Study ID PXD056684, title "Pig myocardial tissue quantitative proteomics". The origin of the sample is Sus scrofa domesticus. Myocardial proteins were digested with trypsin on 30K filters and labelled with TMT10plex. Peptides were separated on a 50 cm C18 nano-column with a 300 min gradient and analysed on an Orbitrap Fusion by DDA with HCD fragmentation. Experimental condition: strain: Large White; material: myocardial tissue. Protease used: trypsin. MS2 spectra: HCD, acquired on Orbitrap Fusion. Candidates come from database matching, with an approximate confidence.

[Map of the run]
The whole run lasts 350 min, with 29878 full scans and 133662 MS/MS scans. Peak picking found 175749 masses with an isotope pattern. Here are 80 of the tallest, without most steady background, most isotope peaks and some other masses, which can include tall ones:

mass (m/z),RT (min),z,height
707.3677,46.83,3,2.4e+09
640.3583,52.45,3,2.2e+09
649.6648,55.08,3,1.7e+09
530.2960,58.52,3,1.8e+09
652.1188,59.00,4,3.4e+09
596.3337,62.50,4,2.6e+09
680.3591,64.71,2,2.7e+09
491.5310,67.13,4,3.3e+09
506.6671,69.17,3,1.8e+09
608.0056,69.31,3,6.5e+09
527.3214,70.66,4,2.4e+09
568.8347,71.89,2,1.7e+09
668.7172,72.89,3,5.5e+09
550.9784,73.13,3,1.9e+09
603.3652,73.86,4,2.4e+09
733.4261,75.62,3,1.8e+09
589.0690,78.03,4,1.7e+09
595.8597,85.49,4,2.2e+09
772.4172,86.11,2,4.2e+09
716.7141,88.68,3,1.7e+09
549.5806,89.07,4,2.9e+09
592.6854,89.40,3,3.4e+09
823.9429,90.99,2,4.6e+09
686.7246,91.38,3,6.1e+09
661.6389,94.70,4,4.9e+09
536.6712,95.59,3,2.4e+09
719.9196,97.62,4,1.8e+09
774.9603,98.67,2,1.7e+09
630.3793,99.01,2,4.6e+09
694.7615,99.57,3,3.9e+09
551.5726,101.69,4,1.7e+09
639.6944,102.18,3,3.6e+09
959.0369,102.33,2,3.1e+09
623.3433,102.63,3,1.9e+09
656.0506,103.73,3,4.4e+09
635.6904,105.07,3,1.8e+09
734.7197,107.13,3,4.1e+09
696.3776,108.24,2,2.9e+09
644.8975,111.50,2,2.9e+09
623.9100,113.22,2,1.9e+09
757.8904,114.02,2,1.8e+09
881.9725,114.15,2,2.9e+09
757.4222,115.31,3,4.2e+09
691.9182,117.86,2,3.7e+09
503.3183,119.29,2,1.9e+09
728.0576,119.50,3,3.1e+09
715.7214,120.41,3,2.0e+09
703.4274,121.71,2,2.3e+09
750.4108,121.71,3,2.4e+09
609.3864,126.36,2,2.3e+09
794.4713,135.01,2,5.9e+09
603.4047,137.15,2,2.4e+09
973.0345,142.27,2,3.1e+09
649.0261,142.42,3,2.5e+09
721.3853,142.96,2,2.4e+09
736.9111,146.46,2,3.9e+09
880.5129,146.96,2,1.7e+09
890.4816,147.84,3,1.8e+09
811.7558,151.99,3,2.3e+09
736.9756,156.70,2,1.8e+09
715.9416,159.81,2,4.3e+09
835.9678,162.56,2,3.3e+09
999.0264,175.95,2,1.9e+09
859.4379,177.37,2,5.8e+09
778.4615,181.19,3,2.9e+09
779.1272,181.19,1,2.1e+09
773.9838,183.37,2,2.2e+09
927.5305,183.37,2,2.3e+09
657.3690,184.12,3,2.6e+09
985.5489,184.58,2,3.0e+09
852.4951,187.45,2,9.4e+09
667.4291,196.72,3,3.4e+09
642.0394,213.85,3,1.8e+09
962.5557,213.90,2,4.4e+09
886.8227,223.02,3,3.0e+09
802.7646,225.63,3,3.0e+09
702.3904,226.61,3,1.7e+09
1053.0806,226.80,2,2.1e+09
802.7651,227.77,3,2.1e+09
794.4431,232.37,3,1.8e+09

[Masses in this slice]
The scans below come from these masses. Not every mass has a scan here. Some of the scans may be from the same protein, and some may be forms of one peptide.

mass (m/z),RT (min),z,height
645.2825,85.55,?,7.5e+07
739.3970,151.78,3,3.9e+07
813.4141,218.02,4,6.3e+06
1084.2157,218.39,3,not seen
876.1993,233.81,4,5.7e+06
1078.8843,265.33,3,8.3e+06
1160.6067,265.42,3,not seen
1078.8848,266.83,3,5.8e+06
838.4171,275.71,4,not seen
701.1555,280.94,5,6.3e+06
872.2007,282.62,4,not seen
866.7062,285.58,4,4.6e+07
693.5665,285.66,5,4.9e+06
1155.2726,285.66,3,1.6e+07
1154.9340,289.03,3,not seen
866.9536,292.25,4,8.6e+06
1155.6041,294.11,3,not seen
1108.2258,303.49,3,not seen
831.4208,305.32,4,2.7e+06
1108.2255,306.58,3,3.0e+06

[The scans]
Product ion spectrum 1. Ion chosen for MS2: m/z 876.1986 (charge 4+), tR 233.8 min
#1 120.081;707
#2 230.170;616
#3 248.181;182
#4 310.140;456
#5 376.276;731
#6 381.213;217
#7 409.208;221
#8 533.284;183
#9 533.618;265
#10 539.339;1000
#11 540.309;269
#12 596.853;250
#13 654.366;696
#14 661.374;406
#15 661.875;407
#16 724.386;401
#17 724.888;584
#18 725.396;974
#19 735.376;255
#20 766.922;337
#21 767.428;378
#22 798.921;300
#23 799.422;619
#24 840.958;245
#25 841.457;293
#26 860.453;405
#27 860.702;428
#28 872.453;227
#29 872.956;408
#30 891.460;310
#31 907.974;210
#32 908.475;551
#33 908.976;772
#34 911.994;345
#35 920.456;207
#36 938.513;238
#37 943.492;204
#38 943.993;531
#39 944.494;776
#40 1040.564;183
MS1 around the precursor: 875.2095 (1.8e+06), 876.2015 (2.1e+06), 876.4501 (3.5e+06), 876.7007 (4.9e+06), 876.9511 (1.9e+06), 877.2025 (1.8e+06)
Ions assigned: 376.276 -> y1 | 539.339 -> y2 | 654.366 -> y3 | 938.513 -> y6 | 735.376 -> y11(2+) | 540.309 -> b5(2+) | 596.853 -> b6(2+) | 661.374 -> b7(2+) | 725.396 -> b8(2+) | 798.921 -> b9(2+) | 872.453 -> b10(2+) | 907.974 -> b11(2+) | 943.492 -> b12(2+) | 120.081 -> imm(F) | 230.170 -> tag ion | 661.875 -> b7(2+) 13C | 872.956 -> b10(2+) 13C
Likeliest peptide: [TMT6plex]-FSK[TMT6plex]EEIEQM[Oxidation]FAAFPPDVTGNLDYK[TMT6plex] with a sodium ion in place of a proton (+21.982 Da); the site is not settled (high)
Source protein: MYL2 (MYL2, Q8MHY0)

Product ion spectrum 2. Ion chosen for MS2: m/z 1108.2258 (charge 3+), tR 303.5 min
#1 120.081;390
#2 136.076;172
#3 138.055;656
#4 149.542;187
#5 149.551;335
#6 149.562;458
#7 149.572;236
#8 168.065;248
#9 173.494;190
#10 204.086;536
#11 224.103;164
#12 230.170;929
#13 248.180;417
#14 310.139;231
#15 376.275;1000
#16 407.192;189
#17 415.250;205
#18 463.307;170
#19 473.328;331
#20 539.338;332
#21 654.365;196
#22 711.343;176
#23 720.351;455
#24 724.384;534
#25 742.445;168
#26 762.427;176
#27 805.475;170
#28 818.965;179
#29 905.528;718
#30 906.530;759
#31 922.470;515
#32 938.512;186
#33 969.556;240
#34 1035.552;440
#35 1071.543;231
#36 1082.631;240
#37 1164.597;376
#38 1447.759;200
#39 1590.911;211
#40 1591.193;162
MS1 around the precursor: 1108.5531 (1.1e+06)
Ions assigned: 376.275 -> y1 | 539.338 -> y2 | 654.365 -> y3 | 938.512 -> y6 | 1447.759 -> y11 | 724.384 -> y11(2+) | 922.470 -> b5 | 1035.552 -> b6 | 1164.597 -> b7 | 720.351 -> b9(2+) | 711.343 -> b9-18(2+) | 310.139 -> int PPD | 120.081 -> imm(F) | 136.076 -> imm(Y) | 230.170 -> tag ion
Likeliest peptide: [TMT6plex]-FSK[Lactyl]EEIEQM[Oxidation]FAAFPPDVTGNLDYK[TMT6plex] (low)
Source protein: MYL2 (MYL2, Q8MHY0), if the peptide is right

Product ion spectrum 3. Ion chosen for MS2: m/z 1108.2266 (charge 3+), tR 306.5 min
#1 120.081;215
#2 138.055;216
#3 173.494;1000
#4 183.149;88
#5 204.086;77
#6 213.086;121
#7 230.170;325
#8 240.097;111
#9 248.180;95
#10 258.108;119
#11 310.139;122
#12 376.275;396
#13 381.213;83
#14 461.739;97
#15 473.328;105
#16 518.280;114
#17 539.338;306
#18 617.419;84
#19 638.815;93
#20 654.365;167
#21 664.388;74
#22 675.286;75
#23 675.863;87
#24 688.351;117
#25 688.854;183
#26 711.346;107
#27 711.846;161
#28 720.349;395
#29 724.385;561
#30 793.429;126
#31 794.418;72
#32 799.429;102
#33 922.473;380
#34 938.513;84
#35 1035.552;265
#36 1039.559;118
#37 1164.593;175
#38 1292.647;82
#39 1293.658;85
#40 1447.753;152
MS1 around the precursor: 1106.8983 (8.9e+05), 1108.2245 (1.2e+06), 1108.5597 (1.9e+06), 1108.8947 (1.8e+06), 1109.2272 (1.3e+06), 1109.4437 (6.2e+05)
Compared with scan 1, this peptide measures about 179.11 Da lighter. Recurring here: that scan's y1, y2, y3 and y6.
Ions assigned: 376.275 -> y1 | 539.338 -> y2 | 654.365 -> y3 | 938.513 -> y6 | 1039.559 -> y7 | 675.863 -> y10(2+) | 1447.753 -> y11 | 724.385 -> y11(2+) | 664.388 -> b3 | 793.429 -> b4 | 922.473 -> b5 | 461.739 -> b5(2+) | 1035.552 -> b6 | 518.280 -> b6(2+) | 1164.593 -> b7 | 1292.647 -> b8 | 720.349 -> b9(2+) | 711.346 -> b9-18(2+) | 213.086 -> int PD | 240.097 -> int EQ-18 | 258.108 -> int EQ | 310.139 -> int PPD | 120.081 -> imm(F) | 230.170 -> tag ion | 711.846 -> b9-18(2+) 13C | 1293.658 -> b8 13C
Likeliest peptide: [TMT6plex]-FSK[Lactyl]EEIEQM[Oxidation]FAAFPPDVTGNLDYK[TMT6plex] (moderate)
Source protein: MYL2 (MYL2, Q8MHY0), if the peptide is right

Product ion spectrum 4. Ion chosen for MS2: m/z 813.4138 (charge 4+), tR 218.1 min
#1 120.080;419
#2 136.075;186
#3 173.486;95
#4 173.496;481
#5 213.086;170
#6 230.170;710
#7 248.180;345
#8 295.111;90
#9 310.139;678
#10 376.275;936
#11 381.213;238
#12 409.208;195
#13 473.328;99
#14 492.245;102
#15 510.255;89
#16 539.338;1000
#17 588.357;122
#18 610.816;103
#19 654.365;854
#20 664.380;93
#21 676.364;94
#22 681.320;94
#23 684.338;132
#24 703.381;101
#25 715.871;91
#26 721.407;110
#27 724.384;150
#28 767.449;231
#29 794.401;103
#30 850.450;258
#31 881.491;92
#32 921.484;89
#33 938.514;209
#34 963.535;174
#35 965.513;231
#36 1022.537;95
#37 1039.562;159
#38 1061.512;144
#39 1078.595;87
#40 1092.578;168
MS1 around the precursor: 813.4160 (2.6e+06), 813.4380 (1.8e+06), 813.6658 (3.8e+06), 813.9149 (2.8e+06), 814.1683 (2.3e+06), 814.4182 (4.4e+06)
Compared with scan 1, this peptide measures about 251.14 Da lighter. Recurring here: scan 1's y1, y2, y3 and y6.
Ions assigned: 376.275 -> y1 | 539.338 -> y2 | 654.365 -> y3 | 767.449 -> y4 | 881.491 -> y5 | 938.514 -> y6 | 1039.562 -> y7 | 724.384 -> y11(2+) | 721.407 -> b4 | 850.450 -> b5 | 963.535 -> b6 | 1092.578 -> b7 | 610.816 -> b8(2+) | 684.338 -> b9(2+) | 921.484 -> y6-17 | 1022.537 -> y7-17 | 715.871 -> y11-17(2+) | 213.086 -> int PD | 295.111 -> int M[Oxidation]F | 310.139 -> int PPD | 409.208 -> int PPDV | 510.255 -> int PPDVT | 703.381 -> int SK[TMT6plex]EE | 120.080 -> imm(F) | 136.075 -> imm(Y) | 230.170 -> tag ion
Likeliest peptide: FSK[TMT6plex]EEIEQM[Oxidation]FAAFPPDVTGNLDYK[TMT6plex] (very high)
Source protein: MYL2 (MYL2, Q8MHY0)

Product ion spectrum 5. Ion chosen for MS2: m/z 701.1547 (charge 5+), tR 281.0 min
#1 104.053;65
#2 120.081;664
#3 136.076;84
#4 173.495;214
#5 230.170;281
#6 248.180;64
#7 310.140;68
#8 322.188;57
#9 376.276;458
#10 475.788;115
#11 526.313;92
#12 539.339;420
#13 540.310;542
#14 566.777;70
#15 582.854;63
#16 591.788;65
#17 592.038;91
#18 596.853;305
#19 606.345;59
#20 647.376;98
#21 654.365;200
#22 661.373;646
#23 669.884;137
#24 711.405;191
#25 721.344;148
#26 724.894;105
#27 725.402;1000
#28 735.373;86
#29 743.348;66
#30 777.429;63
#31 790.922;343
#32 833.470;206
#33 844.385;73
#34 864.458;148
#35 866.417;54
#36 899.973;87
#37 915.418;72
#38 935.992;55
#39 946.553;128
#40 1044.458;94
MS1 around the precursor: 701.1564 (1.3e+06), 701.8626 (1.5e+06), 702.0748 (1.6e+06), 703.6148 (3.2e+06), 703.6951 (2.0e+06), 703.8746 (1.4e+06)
Relative to scan 4, the neutral mass is about 251.11 Da heavier. Shared peaks include that scan's y1, y2 and y3.
Ions assigned: 376.276 -> y1 | 539.339 -> y2 | 654.365 -> y3 | 475.788 -> b4(2+) | 540.310 -> b5(2+) | 596.853 -> b6(2+) | 661.373 -> b7(2+) | 725.402 -> b8(2+) | 790.922 -> b9(2+) | 864.458 -> b10(2+) | 899.973 -> b11(2+) | 104.053 -> imm(M) | 120.081 -> imm(F) | 136.076 -> imm(Y) | 230.170 -> tag ion
Likeliest peptide: [TMT6plex]-FSK[TMT6plex]EEIEQMFAAFPPDVTGNLDYK[TMT6plex] with a calcium ion in place of two protons (+37.947 Da) (unlocalised) (high)
Source protein: MYL2 (MYL2, Q8MHY0)

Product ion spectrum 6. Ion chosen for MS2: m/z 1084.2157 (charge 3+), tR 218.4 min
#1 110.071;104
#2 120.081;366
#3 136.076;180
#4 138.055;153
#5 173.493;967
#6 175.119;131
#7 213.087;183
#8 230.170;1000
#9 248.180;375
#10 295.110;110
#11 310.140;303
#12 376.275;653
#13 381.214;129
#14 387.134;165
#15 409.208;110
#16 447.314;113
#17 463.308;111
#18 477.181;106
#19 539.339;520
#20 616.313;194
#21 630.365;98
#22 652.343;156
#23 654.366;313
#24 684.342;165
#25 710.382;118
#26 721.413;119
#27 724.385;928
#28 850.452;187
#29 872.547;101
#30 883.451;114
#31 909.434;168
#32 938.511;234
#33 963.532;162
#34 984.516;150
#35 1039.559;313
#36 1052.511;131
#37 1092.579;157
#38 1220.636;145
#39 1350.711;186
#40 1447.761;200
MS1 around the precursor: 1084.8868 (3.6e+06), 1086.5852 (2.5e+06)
The same neutral mass as scan 4, at another charge and at about the same time. The peaks in common include scan 4's b7, b9(2+), y1, y2, y3, y6, y7 and y11(2+).
Ions assigned: 376.275 -> y1 | 539.339 -> y2 | 654.366 -> y3 | 938.511 -> y6 | 1039.559 -> y7 | 1350.711 -> y10 | 1447.761 -> y11 | 724.385 -> y11(2+) | 721.413 -> b4 | 850.452 -> b5 | 963.532 -> b6 | 1092.579 -> b7 | 1220.636 -> b8 | 684.342 -> b9(2+) | 213.087 -> int PD | 295.110 -> int M[Oxidation]F | 310.140 -> int PPD | 409.208 -> int PPDV | 120.081 -> imm(F) | 136.076 -> imm(Y) | 230.170 -> tag ion
Likeliest peptide: FSK[TMT6plex]EEIEQM[Oxidation]FAAFPPDVTGNLDYK[TMT6plex] (very high)
Source protein: MYL2 (MYL2, Q8MHY0)

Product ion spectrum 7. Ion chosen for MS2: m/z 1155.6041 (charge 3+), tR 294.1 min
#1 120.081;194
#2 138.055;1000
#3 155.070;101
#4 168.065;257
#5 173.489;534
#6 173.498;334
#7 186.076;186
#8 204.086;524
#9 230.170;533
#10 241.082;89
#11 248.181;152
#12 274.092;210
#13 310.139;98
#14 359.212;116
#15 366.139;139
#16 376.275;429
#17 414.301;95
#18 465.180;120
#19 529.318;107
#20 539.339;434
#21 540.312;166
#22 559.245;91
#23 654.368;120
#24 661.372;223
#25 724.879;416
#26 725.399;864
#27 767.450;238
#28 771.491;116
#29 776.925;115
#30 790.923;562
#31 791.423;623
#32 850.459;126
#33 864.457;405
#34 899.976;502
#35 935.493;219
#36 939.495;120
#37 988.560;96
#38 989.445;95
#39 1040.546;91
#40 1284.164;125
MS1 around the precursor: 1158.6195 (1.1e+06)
Against scan 5, this peptide measures about 36.95 Da lighter. Shared peaks include that scan's b7(2+), b8(2+), b9(2+), b10(2+), b11(2+), y1, y2 and y3.
Ions assigned: 376.275 -> y1 | 539.339 -> y2 | 654.368 -> y3 | 767.450 -> y4 | 939.495 -> y6 | 1040.546 -> y7 | 724.879 -> y11(2+) | 540.312 -> b5(2+) | 661.372 -> b7(2+) | 725.399 -> b8(2+) | 790.923 -> b9(2+) | 864.457 -> b10(2+) | 899.976 -> b11(2+) | 935.493 -> b12(2+) | 310.139 -> int PPD | 120.081 -> imm(F) | 230.170 -> tag ion | 791.423 -> b9(2+) 13C
Likeliest peptide: [TMT6plex]-FSK[TMT6plex]EEIEQMFAAFPPDVTGN[Deamidated]LDYK[TMT6plex] (high)
Source protein: MYL2 (MYL2, Q8MHY0)

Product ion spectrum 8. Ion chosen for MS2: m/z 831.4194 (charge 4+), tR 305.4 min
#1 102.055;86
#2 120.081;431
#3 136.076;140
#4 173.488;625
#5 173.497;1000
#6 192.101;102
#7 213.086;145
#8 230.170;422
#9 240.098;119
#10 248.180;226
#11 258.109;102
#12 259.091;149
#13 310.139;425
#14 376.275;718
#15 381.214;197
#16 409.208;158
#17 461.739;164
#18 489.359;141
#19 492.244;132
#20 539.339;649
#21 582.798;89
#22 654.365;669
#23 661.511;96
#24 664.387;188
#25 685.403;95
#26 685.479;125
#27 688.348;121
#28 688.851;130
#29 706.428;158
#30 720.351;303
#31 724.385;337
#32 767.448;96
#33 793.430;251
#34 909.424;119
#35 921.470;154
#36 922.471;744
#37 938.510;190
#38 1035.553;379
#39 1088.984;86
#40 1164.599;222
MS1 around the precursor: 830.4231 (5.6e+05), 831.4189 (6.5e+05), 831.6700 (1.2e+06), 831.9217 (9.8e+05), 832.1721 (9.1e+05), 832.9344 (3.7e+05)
Compared with scan 4, the neutral mass is about 72.02 Da heavier. The peaks in common include that scan's y1, y2, y3, y4, y6 and y11(2+). Moved by the same mass, divided by the ion's charge: that scan's b4 to 793.430, b5 to 922.471, b6 to 1035.553, b7 to 1164.599, b9(2+) to 720.351.
Ions assigned: 376.275 -> y1 | 539.339 -> y2 | 654.365 -> y3 | 767.448 -> y4 | 938.510 -> y6 | 724.385 -> y11(2+) | 664.387 -> b3 | 793.430 -> b4 | 922.471 -> b5 | 461.739 -> b5(2+) | 1035.553 -> b6 | 1164.599 -> b7 | 582.798 -> b7(2+) | 720.351 -> b9(2+) | 213.086 -> int PD | 240.098 -> int EQ-18 | 258.109 -> int EQ | 259.091 -> int EE | 310.139 -> int PPD | 409.208 -> int PPDV | 102.055 -> imm(E) | 120.081 -> imm(F) | 136.076 -> imm(Y) | 230.170 -> tag ion
Likeliest peptide: [TMT6plex]-FSK[Lactyl]EEIEQM[Oxidation]FAAFPPDVTGNLDYK[TMT6plex] (moderate)
Source protein: MYL2 (MYL2, Q8MHY0), if the peptide is right

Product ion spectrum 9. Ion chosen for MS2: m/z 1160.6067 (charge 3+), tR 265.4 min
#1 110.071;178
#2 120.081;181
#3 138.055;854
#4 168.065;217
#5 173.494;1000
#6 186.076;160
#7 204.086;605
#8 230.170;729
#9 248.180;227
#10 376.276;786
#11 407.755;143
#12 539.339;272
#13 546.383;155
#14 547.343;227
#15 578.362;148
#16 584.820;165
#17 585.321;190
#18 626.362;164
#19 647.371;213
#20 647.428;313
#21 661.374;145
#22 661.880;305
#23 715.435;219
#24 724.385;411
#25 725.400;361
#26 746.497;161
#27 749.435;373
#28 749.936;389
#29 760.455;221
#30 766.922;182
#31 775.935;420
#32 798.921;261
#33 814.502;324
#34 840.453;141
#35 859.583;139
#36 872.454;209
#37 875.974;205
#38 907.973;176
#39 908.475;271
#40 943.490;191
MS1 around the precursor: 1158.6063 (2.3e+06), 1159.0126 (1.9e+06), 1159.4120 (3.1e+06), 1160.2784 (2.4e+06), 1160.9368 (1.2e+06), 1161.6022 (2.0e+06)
Against scan 4, the neutral mass is about 229.17 Da heavier. Shared peaks include that scan's y1, y2 and y11(2+). Shifted by that mass, divided by the ion's charge: scan 4's b8(2+) to 725.400, b9(2+) to 798.921.
Ions assigned: 376.276 -> y1 | 539.339 -> y2 | 724.385 -> y11(2+) | 661.374 -> b7(2+) | 725.400 -> b8(2+) | 798.921 -> b9(2+) | 872.454 -> b10(2+) | 907.973 -> b11(2+) | 943.490 -> b12(2+) | 749.435 -> y4-18 | 120.081 -> imm(F) | 230.170 -> tag ion | 908.475 -> b11(2+) 13C
Likeliest peptide: [TMT6plex]-FSK[TMT6plex]EEIEQM[Oxidation]FAAFPPDVTGNLDYK[TMT6plex] (high)
Source protein: MYL2 (MYL2, Q8MHY0)

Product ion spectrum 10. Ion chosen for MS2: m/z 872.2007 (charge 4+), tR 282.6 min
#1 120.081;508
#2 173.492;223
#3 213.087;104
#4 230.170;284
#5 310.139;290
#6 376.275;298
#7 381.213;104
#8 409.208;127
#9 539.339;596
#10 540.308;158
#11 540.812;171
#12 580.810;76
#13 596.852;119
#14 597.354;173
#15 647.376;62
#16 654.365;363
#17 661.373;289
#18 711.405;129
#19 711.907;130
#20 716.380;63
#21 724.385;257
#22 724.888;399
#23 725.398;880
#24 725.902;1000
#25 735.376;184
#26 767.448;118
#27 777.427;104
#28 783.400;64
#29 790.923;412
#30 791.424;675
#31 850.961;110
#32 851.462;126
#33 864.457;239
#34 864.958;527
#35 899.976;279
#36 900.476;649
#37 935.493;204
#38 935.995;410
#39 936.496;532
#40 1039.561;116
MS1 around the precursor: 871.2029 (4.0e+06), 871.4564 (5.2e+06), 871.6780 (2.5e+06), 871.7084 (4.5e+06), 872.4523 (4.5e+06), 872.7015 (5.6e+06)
Compared with scan 1, the neutral mass is about 15.99 Da lighter. Recurring here: scan 1's b5(2+), b6(2+), b7(2+), b8(2+), y1, y2, y3 and y11(2+). Moved by the same mass, divided by the ion's charge: scan 1's b9(2+) to 790.923, b10(2+) to 864.457, b11(2+) to 899.976, b12(2+) to 935.493.
Ions assigned: 376.275 -> y1 | 539.339 -> y2 | 654.365 -> y3 | 767.448 -> y4 | 1039.561 -> y7 | 735.376 -> y11(2+) | 540.308 -> b5(2+) | 596.852 -> b6(2+) | 661.373 -> b7(2+) | 725.398 -> b8(2+) | 790.923 -> b9(2+) | 864.457 -> b10(2+) | 899.976 -> b11(2+) | 935.493 -> b12(2+) | 120.081 -> imm(F) | 230.170 -> tag ion | 540.812 -> b5(2+) 13C | 597.354 -> b6(2+) 13C | 725.902 -> b8(2+) 13C | 791.424 -> b9(2+) 13C | 935.995 -> b12(2+) 13C | 936.496 -> b12(2+) 13C2
Likeliest peptide: [TMT6plex]-FSK[TMT6plex]EEIEQMFAAFPPDVTGNLDYK[TMT6plex] + a sodium ion in place of a proton (+21.982 Da) (site open) (high)
Source protein: MYL2 (MYL2, Q8MHY0)

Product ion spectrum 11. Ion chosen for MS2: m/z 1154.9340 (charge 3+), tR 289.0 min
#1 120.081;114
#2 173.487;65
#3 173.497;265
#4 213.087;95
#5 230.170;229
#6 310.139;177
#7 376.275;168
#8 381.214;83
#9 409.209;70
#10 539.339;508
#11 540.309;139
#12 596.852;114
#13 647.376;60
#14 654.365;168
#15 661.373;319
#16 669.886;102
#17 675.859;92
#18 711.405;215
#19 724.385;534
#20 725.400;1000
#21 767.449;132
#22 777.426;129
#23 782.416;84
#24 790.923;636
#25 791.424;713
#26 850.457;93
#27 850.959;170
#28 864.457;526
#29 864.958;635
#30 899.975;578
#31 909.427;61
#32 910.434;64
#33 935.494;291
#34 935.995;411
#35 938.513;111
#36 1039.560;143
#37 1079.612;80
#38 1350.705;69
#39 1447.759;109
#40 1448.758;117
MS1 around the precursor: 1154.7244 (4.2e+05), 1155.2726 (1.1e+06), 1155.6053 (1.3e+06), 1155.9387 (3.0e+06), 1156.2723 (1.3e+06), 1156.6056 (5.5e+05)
Ions assigned: no assignments
Likeliest peptide: unidentified

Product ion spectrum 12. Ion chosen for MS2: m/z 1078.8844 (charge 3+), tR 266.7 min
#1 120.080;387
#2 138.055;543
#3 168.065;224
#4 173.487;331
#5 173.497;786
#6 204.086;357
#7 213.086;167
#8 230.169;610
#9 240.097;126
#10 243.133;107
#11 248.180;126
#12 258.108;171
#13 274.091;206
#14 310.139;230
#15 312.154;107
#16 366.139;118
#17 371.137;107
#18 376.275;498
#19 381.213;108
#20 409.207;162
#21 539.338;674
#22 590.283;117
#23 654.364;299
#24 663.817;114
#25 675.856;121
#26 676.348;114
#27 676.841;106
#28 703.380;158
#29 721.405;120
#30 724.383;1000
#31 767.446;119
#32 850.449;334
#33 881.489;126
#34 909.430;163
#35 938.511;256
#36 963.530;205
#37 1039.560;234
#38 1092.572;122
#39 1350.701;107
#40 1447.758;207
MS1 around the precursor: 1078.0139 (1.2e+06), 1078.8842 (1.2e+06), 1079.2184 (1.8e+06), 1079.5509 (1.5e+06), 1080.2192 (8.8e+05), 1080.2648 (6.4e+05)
Compared with scan 6, the neutral mass is about 15.99 Da lighter. Shared peaks include that scan's y1, y2, y3, y6, y7, y10, y11 and y11(2+).
Ions assigned: 376.275 -> y1 | 539.338 -> y2 | 654.364 -> y3 | 767.446 -> y4 | 881.489 -> y5 | 938.511 -> y6 | 1039.560 -> y7 | 1350.701 -> y10 | 675.856 -> y10(2+) | 1447.758 -> y11 | 724.383 -> y11(2+) | 721.405 -> b4 | 850.449 -> b5 | 963.530 -> b6 | 1092.572 -> b7 | 213.086 -> int PD | 240.097 -> int EQ-18 | 243.133 -> int EI | 258.108 -> int EQ | 310.139 -> int PPD | 312.154 -> int PDV | 409.207 -> int PPDV | 703.380 -> int SK[TMT6plex]EE | 120.080 -> imm(F) | 230.169 -> tag ion
Likeliest peptide: FSK[TMT6plex]EEIEQMFAAFPPDVTGNLDYK[TMT6plex] (very high)
Source protein: MYL2 (MYL2, Q8MHY0)

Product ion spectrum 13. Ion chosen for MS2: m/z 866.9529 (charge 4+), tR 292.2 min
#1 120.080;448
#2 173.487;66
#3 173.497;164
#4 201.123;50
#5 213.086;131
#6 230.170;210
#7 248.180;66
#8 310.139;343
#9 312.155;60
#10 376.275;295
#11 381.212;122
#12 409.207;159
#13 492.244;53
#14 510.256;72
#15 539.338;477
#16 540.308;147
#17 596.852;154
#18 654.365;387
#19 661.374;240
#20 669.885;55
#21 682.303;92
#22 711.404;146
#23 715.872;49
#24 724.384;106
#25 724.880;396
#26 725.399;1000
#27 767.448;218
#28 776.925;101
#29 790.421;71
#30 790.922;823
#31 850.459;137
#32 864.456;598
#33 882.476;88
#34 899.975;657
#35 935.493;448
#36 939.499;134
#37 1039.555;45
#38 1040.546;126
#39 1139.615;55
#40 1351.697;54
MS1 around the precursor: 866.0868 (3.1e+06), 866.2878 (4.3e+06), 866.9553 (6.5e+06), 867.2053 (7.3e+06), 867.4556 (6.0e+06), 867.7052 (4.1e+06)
The same neutral mass as scan 7, at another charge, but 2 min earlier. The peaks in common include scan 7's b12(2+), y1, y2, y3, y4, y6, y7 and y11(2+).
Ions assigned: 376.275 -> y1 | 539.338 -> y2 | 654.365 -> y3 | 767.448 -> y4 | 882.476 -> y5 | 939.499 -> y6 | 1040.546 -> y7 | 1139.615 -> y8 | 1351.697 -> y10 | 724.880 -> y11(2+) | 540.308 -> b5(2+) | 596.852 -> b6(2+) | 661.374 -> b7(2+) | 725.399 -> b8(2+) | 790.922 -> b9(2+) | 864.456 -> b10(2+) | 899.975 -> b11(2+) | 935.493 -> b12(2+) | 715.872 -> y11-18(2+) | 201.123 -> int VT | 213.086 -> int PD | 310.139 -> int PPD | 312.155 -> int PDV | 409.207 -> int PPDV | 510.256 -> int PPDVT | 120.080 -> imm(F) | 230.170 -> tag ion
Likeliest peptide: [TMT6plex]-FSK[TMT6plex]EEIEQMFAAFPPDVTGN[Deamidated]LDYK[TMT6plex] (very high)
Source protein: MYL2 (MYL2, Q8MHY0)

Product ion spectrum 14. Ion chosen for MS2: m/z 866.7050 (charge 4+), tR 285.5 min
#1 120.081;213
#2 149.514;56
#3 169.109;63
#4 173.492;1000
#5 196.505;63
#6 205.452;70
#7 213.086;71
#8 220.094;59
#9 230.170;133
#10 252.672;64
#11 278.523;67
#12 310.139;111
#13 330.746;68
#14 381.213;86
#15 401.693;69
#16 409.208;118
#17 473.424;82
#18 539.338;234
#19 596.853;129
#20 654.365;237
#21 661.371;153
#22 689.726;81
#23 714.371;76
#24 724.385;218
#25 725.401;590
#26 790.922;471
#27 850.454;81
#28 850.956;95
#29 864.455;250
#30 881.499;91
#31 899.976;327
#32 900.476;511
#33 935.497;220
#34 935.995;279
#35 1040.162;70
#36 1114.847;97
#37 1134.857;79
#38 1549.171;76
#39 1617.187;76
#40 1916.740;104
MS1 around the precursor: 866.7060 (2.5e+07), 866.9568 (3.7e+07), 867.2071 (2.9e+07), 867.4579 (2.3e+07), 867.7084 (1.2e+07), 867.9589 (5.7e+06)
Compared with scan 12, this peptide measures about 229.16 Da heavier. Recurring here: scan 12's y2, y3, y5 and y11(2+).
Ions assigned: 539.338 -> y2 | 654.365 -> y3 | 881.499 -> y5 | 724.385 -> y11(2+) | 596.853 -> b6(2+) | 661.371 -> b7(2+) | 725.401 -> b8(2+) | 790.922 -> b9(2+) | 864.455 -> b10(2+) | 899.976 -> b11(2+) | 935.497 -> b12(2+) | 213.086 -> int PD | 310.139 -> int PPD | 409.208 -> int PPDV | 120.081 -> imm(F) | 230.170 -> tag ion | 900.476 -> b11(2+) 13C | 935.995 -> b12(2+) 13C
Likeliest peptide: [TMT6plex]-FSK[TMT6plex]EEIEQMFAAFPPDVTGNLDYK[TMT6plex] (high)
Source protein: MYL2 (MYL2, Q8MHY0)

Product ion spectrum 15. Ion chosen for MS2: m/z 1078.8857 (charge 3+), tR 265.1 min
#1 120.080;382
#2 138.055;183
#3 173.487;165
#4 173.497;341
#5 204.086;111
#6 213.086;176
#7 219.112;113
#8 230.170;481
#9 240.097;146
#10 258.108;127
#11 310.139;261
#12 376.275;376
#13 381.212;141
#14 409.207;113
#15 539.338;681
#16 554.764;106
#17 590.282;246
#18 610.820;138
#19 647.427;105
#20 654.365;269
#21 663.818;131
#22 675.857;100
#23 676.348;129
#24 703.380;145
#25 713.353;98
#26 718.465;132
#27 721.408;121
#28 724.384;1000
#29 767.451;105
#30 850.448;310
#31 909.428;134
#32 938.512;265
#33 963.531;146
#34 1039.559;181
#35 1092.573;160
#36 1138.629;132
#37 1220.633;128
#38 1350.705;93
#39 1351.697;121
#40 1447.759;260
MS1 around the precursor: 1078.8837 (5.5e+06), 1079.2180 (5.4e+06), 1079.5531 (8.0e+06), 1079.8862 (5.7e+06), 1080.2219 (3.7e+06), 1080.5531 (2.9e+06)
The same precursor as scan 12, but 2 min earlier. The peaks in common include scan 12's y3, y4, y6, y7, y10, y10(2+), y11 and y11(2+).
Ions assigned: 376.275 -> y1 | 539.338 -> y2 | 654.365 -> y3 | 767.451 -> y4 | 938.512 -> y6 | 1039.559 -> y7 | 1138.629 -> y8 | 1350.705 -> y10 | 675.857 -> y10(2+) | 1447.759 -> y11 | 724.384 -> y11(2+) | 721.408 -> b4 | 850.448 -> b5 | 963.531 -> b6 | 1092.573 -> b7 | 1220.633 -> b8 | 610.820 -> b8(2+) | 213.086 -> int PD | 219.112 -> int FA | 240.097 -> int EQ-18 | 258.108 -> int EQ | 310.139 -> int PPD | 409.207 -> int PPDV | 703.380 -> int SK[TMT6plex]EE | 120.080 -> imm(F) | 230.170 -> tag ion | 1351.697 -> y10 13C
Likeliest peptide: FSK[TMT6plex]EEIEQMFAAFPPDVTGNLDYK[TMT6plex] (very high)
Source protein: MYL2 (MYL2, Q8MHY0)

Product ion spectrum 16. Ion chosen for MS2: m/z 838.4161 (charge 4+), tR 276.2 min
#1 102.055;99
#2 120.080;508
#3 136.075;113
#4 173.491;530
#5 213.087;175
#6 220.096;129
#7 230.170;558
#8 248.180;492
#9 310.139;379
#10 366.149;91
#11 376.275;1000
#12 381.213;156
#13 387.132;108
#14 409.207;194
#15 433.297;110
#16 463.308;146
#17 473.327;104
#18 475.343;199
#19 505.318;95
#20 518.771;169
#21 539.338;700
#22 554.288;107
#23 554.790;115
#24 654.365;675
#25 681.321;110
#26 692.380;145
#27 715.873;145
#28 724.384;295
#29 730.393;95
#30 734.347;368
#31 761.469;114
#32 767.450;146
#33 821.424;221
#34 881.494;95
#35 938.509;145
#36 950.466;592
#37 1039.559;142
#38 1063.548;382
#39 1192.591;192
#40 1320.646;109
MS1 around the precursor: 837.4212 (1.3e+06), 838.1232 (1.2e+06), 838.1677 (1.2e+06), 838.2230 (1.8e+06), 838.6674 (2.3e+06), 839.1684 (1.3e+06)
Compared with scan 4, this peptide measures about 100.01 Da heavier. The peaks in common include that scan's y1, y2, y3, y4, y5, y6, y7 and y11(2+). Moved by the same mass, divided by the ion's charge: scan 4's b4 to 821.424, b5 to 950.466, b6 to 1063.548, b7 to 1192.591, b9(2+) to 734.347.
Ions assigned: 376.275 -> y1 | 539.338 -> y2 | 654.365 -> y3 | 767.450 -> y4 | 881.494 -> y5 | 938.509 -> y6 | 1039.559 -> y7 | 724.384 -> y11(2+) | 692.380 -> b3 | 821.424 -> b4 | 950.466 -> b5 | 1063.548 -> b6 | 1192.591 -> b7 | 1320.646 -> b8 | 734.347 -> b9(2+) | 715.873 -> y11-17(2+) | 213.087 -> int PD | 310.139 -> int PPD | 366.149 -> int M[Oxidation]FA | 409.207 -> int PPDV | 102.055 -> imm(E) | 120.080 -> imm(F) | 136.075 -> imm(Y) | 230.170 -> tag ion
Likeliest peptide: [TMT6plex]-FSK[Succinyl]EEIEQM[Oxidation]FAAFPPDVTGNLDYK[TMT6plex] (high)
Source protein: MYL2 (MYL2, Q8MHY0)

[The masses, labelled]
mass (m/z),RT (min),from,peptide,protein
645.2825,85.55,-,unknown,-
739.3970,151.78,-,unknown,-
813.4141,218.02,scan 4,FSK[TMT6plex]EEIEQM[Oxidation]FAAFPPDVTGNLDYK[TMT6plex],MYL2
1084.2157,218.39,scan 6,FSK[TMT6plex]EEIEQM[Oxidation]FAAFPPDVTGNLDYK[TMT6plex],MYL2
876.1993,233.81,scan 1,"[TMT6plex]-FSK[TMT6plex]EEIEQM[Oxidation]FAAFPPDVTGNLDYK[TMT6plex] plus a sodium ion in place of a proton (+21.982 Da), site not determined",MYL2
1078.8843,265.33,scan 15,FSK[TMT6plex]EEIEQMFAAFPPDVTGNLDYK[TMT6plex],MYL2
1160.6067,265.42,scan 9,[TMT6plex]-FSK[TMT6plex]EEIEQM[Oxidation]FAAFPPDVTGNLDYK[TMT6plex],MYL2
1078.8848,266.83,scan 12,FSK[TMT6plex]EEIEQMFAAFPPDVTGNLDYK[TMT6plex],MYL2
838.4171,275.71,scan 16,[TMT6plex]-FSK[Succinyl]EEIEQM[Oxidation]FAAFPPDVTGNLDYK[TMT6plex],MYL2
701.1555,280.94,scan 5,[TMT6plex]-FSK[TMT6plex]EEIEQMFAAFPPDVTGNLDYK[TMT6plex] + a calcium ion in place of two protons (+37.947 Da) (site open),MYL2
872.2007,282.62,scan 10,"[TMT6plex]-FSK[TMT6plex]EEIEQMFAAFPPDVTGNLDYK[TMT6plex] and a sodium ion in place of a proton (+21.982 Da), position not fixed by the fragments",MYL2
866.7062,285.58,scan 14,[TMT6plex]-FSK[TMT6plex]EEIEQMFAAFPPDVTGNLDYK[TMT6plex],MYL2
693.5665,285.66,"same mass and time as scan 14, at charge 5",[TMT6plex]-FSK[TMT6plex]EEIEQMFAAFPPDVTGNLDYK[TMT6plex],MYL2
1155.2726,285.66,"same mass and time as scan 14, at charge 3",[TMT6plex]-FSK[TMT6plex]EEIEQMFAAFPPDVTGNLDYK[TMT6plex],MYL2
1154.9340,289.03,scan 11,unknown,-
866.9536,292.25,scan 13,[TMT6plex]-FSK[TMT6plex]EEIEQMFAAFPPDVTGN[Deamidated]LDYK[TMT6plex],MYL2
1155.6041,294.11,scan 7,[TMT6plex]-FSK[TMT6plex]EEIEQMFAAFPPDVTGN[Deamidated]LDYK[TMT6plex],MYL2
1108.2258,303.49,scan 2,[TMT6plex]-FSK[Lactyl]EEIEQM[Oxidation]FAAFPPDVTGNLDYK[TMT6plex] (only a guess),"MYL2, if the peptide is right"
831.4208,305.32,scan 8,[TMT6plex]-FSK[Lactyl]EEIEQM[Oxidation]FAAFPPDVTGNLDYK[TMT6plex] (uncertain),"MYL2, if the peptide is right"
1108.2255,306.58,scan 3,[TMT6plex]-FSK[Lactyl]EEIEQM[Oxidation]FAAFPPDVTGNLDYK[TMT6plex] (uncertain),"MYL2, if the peptide is right"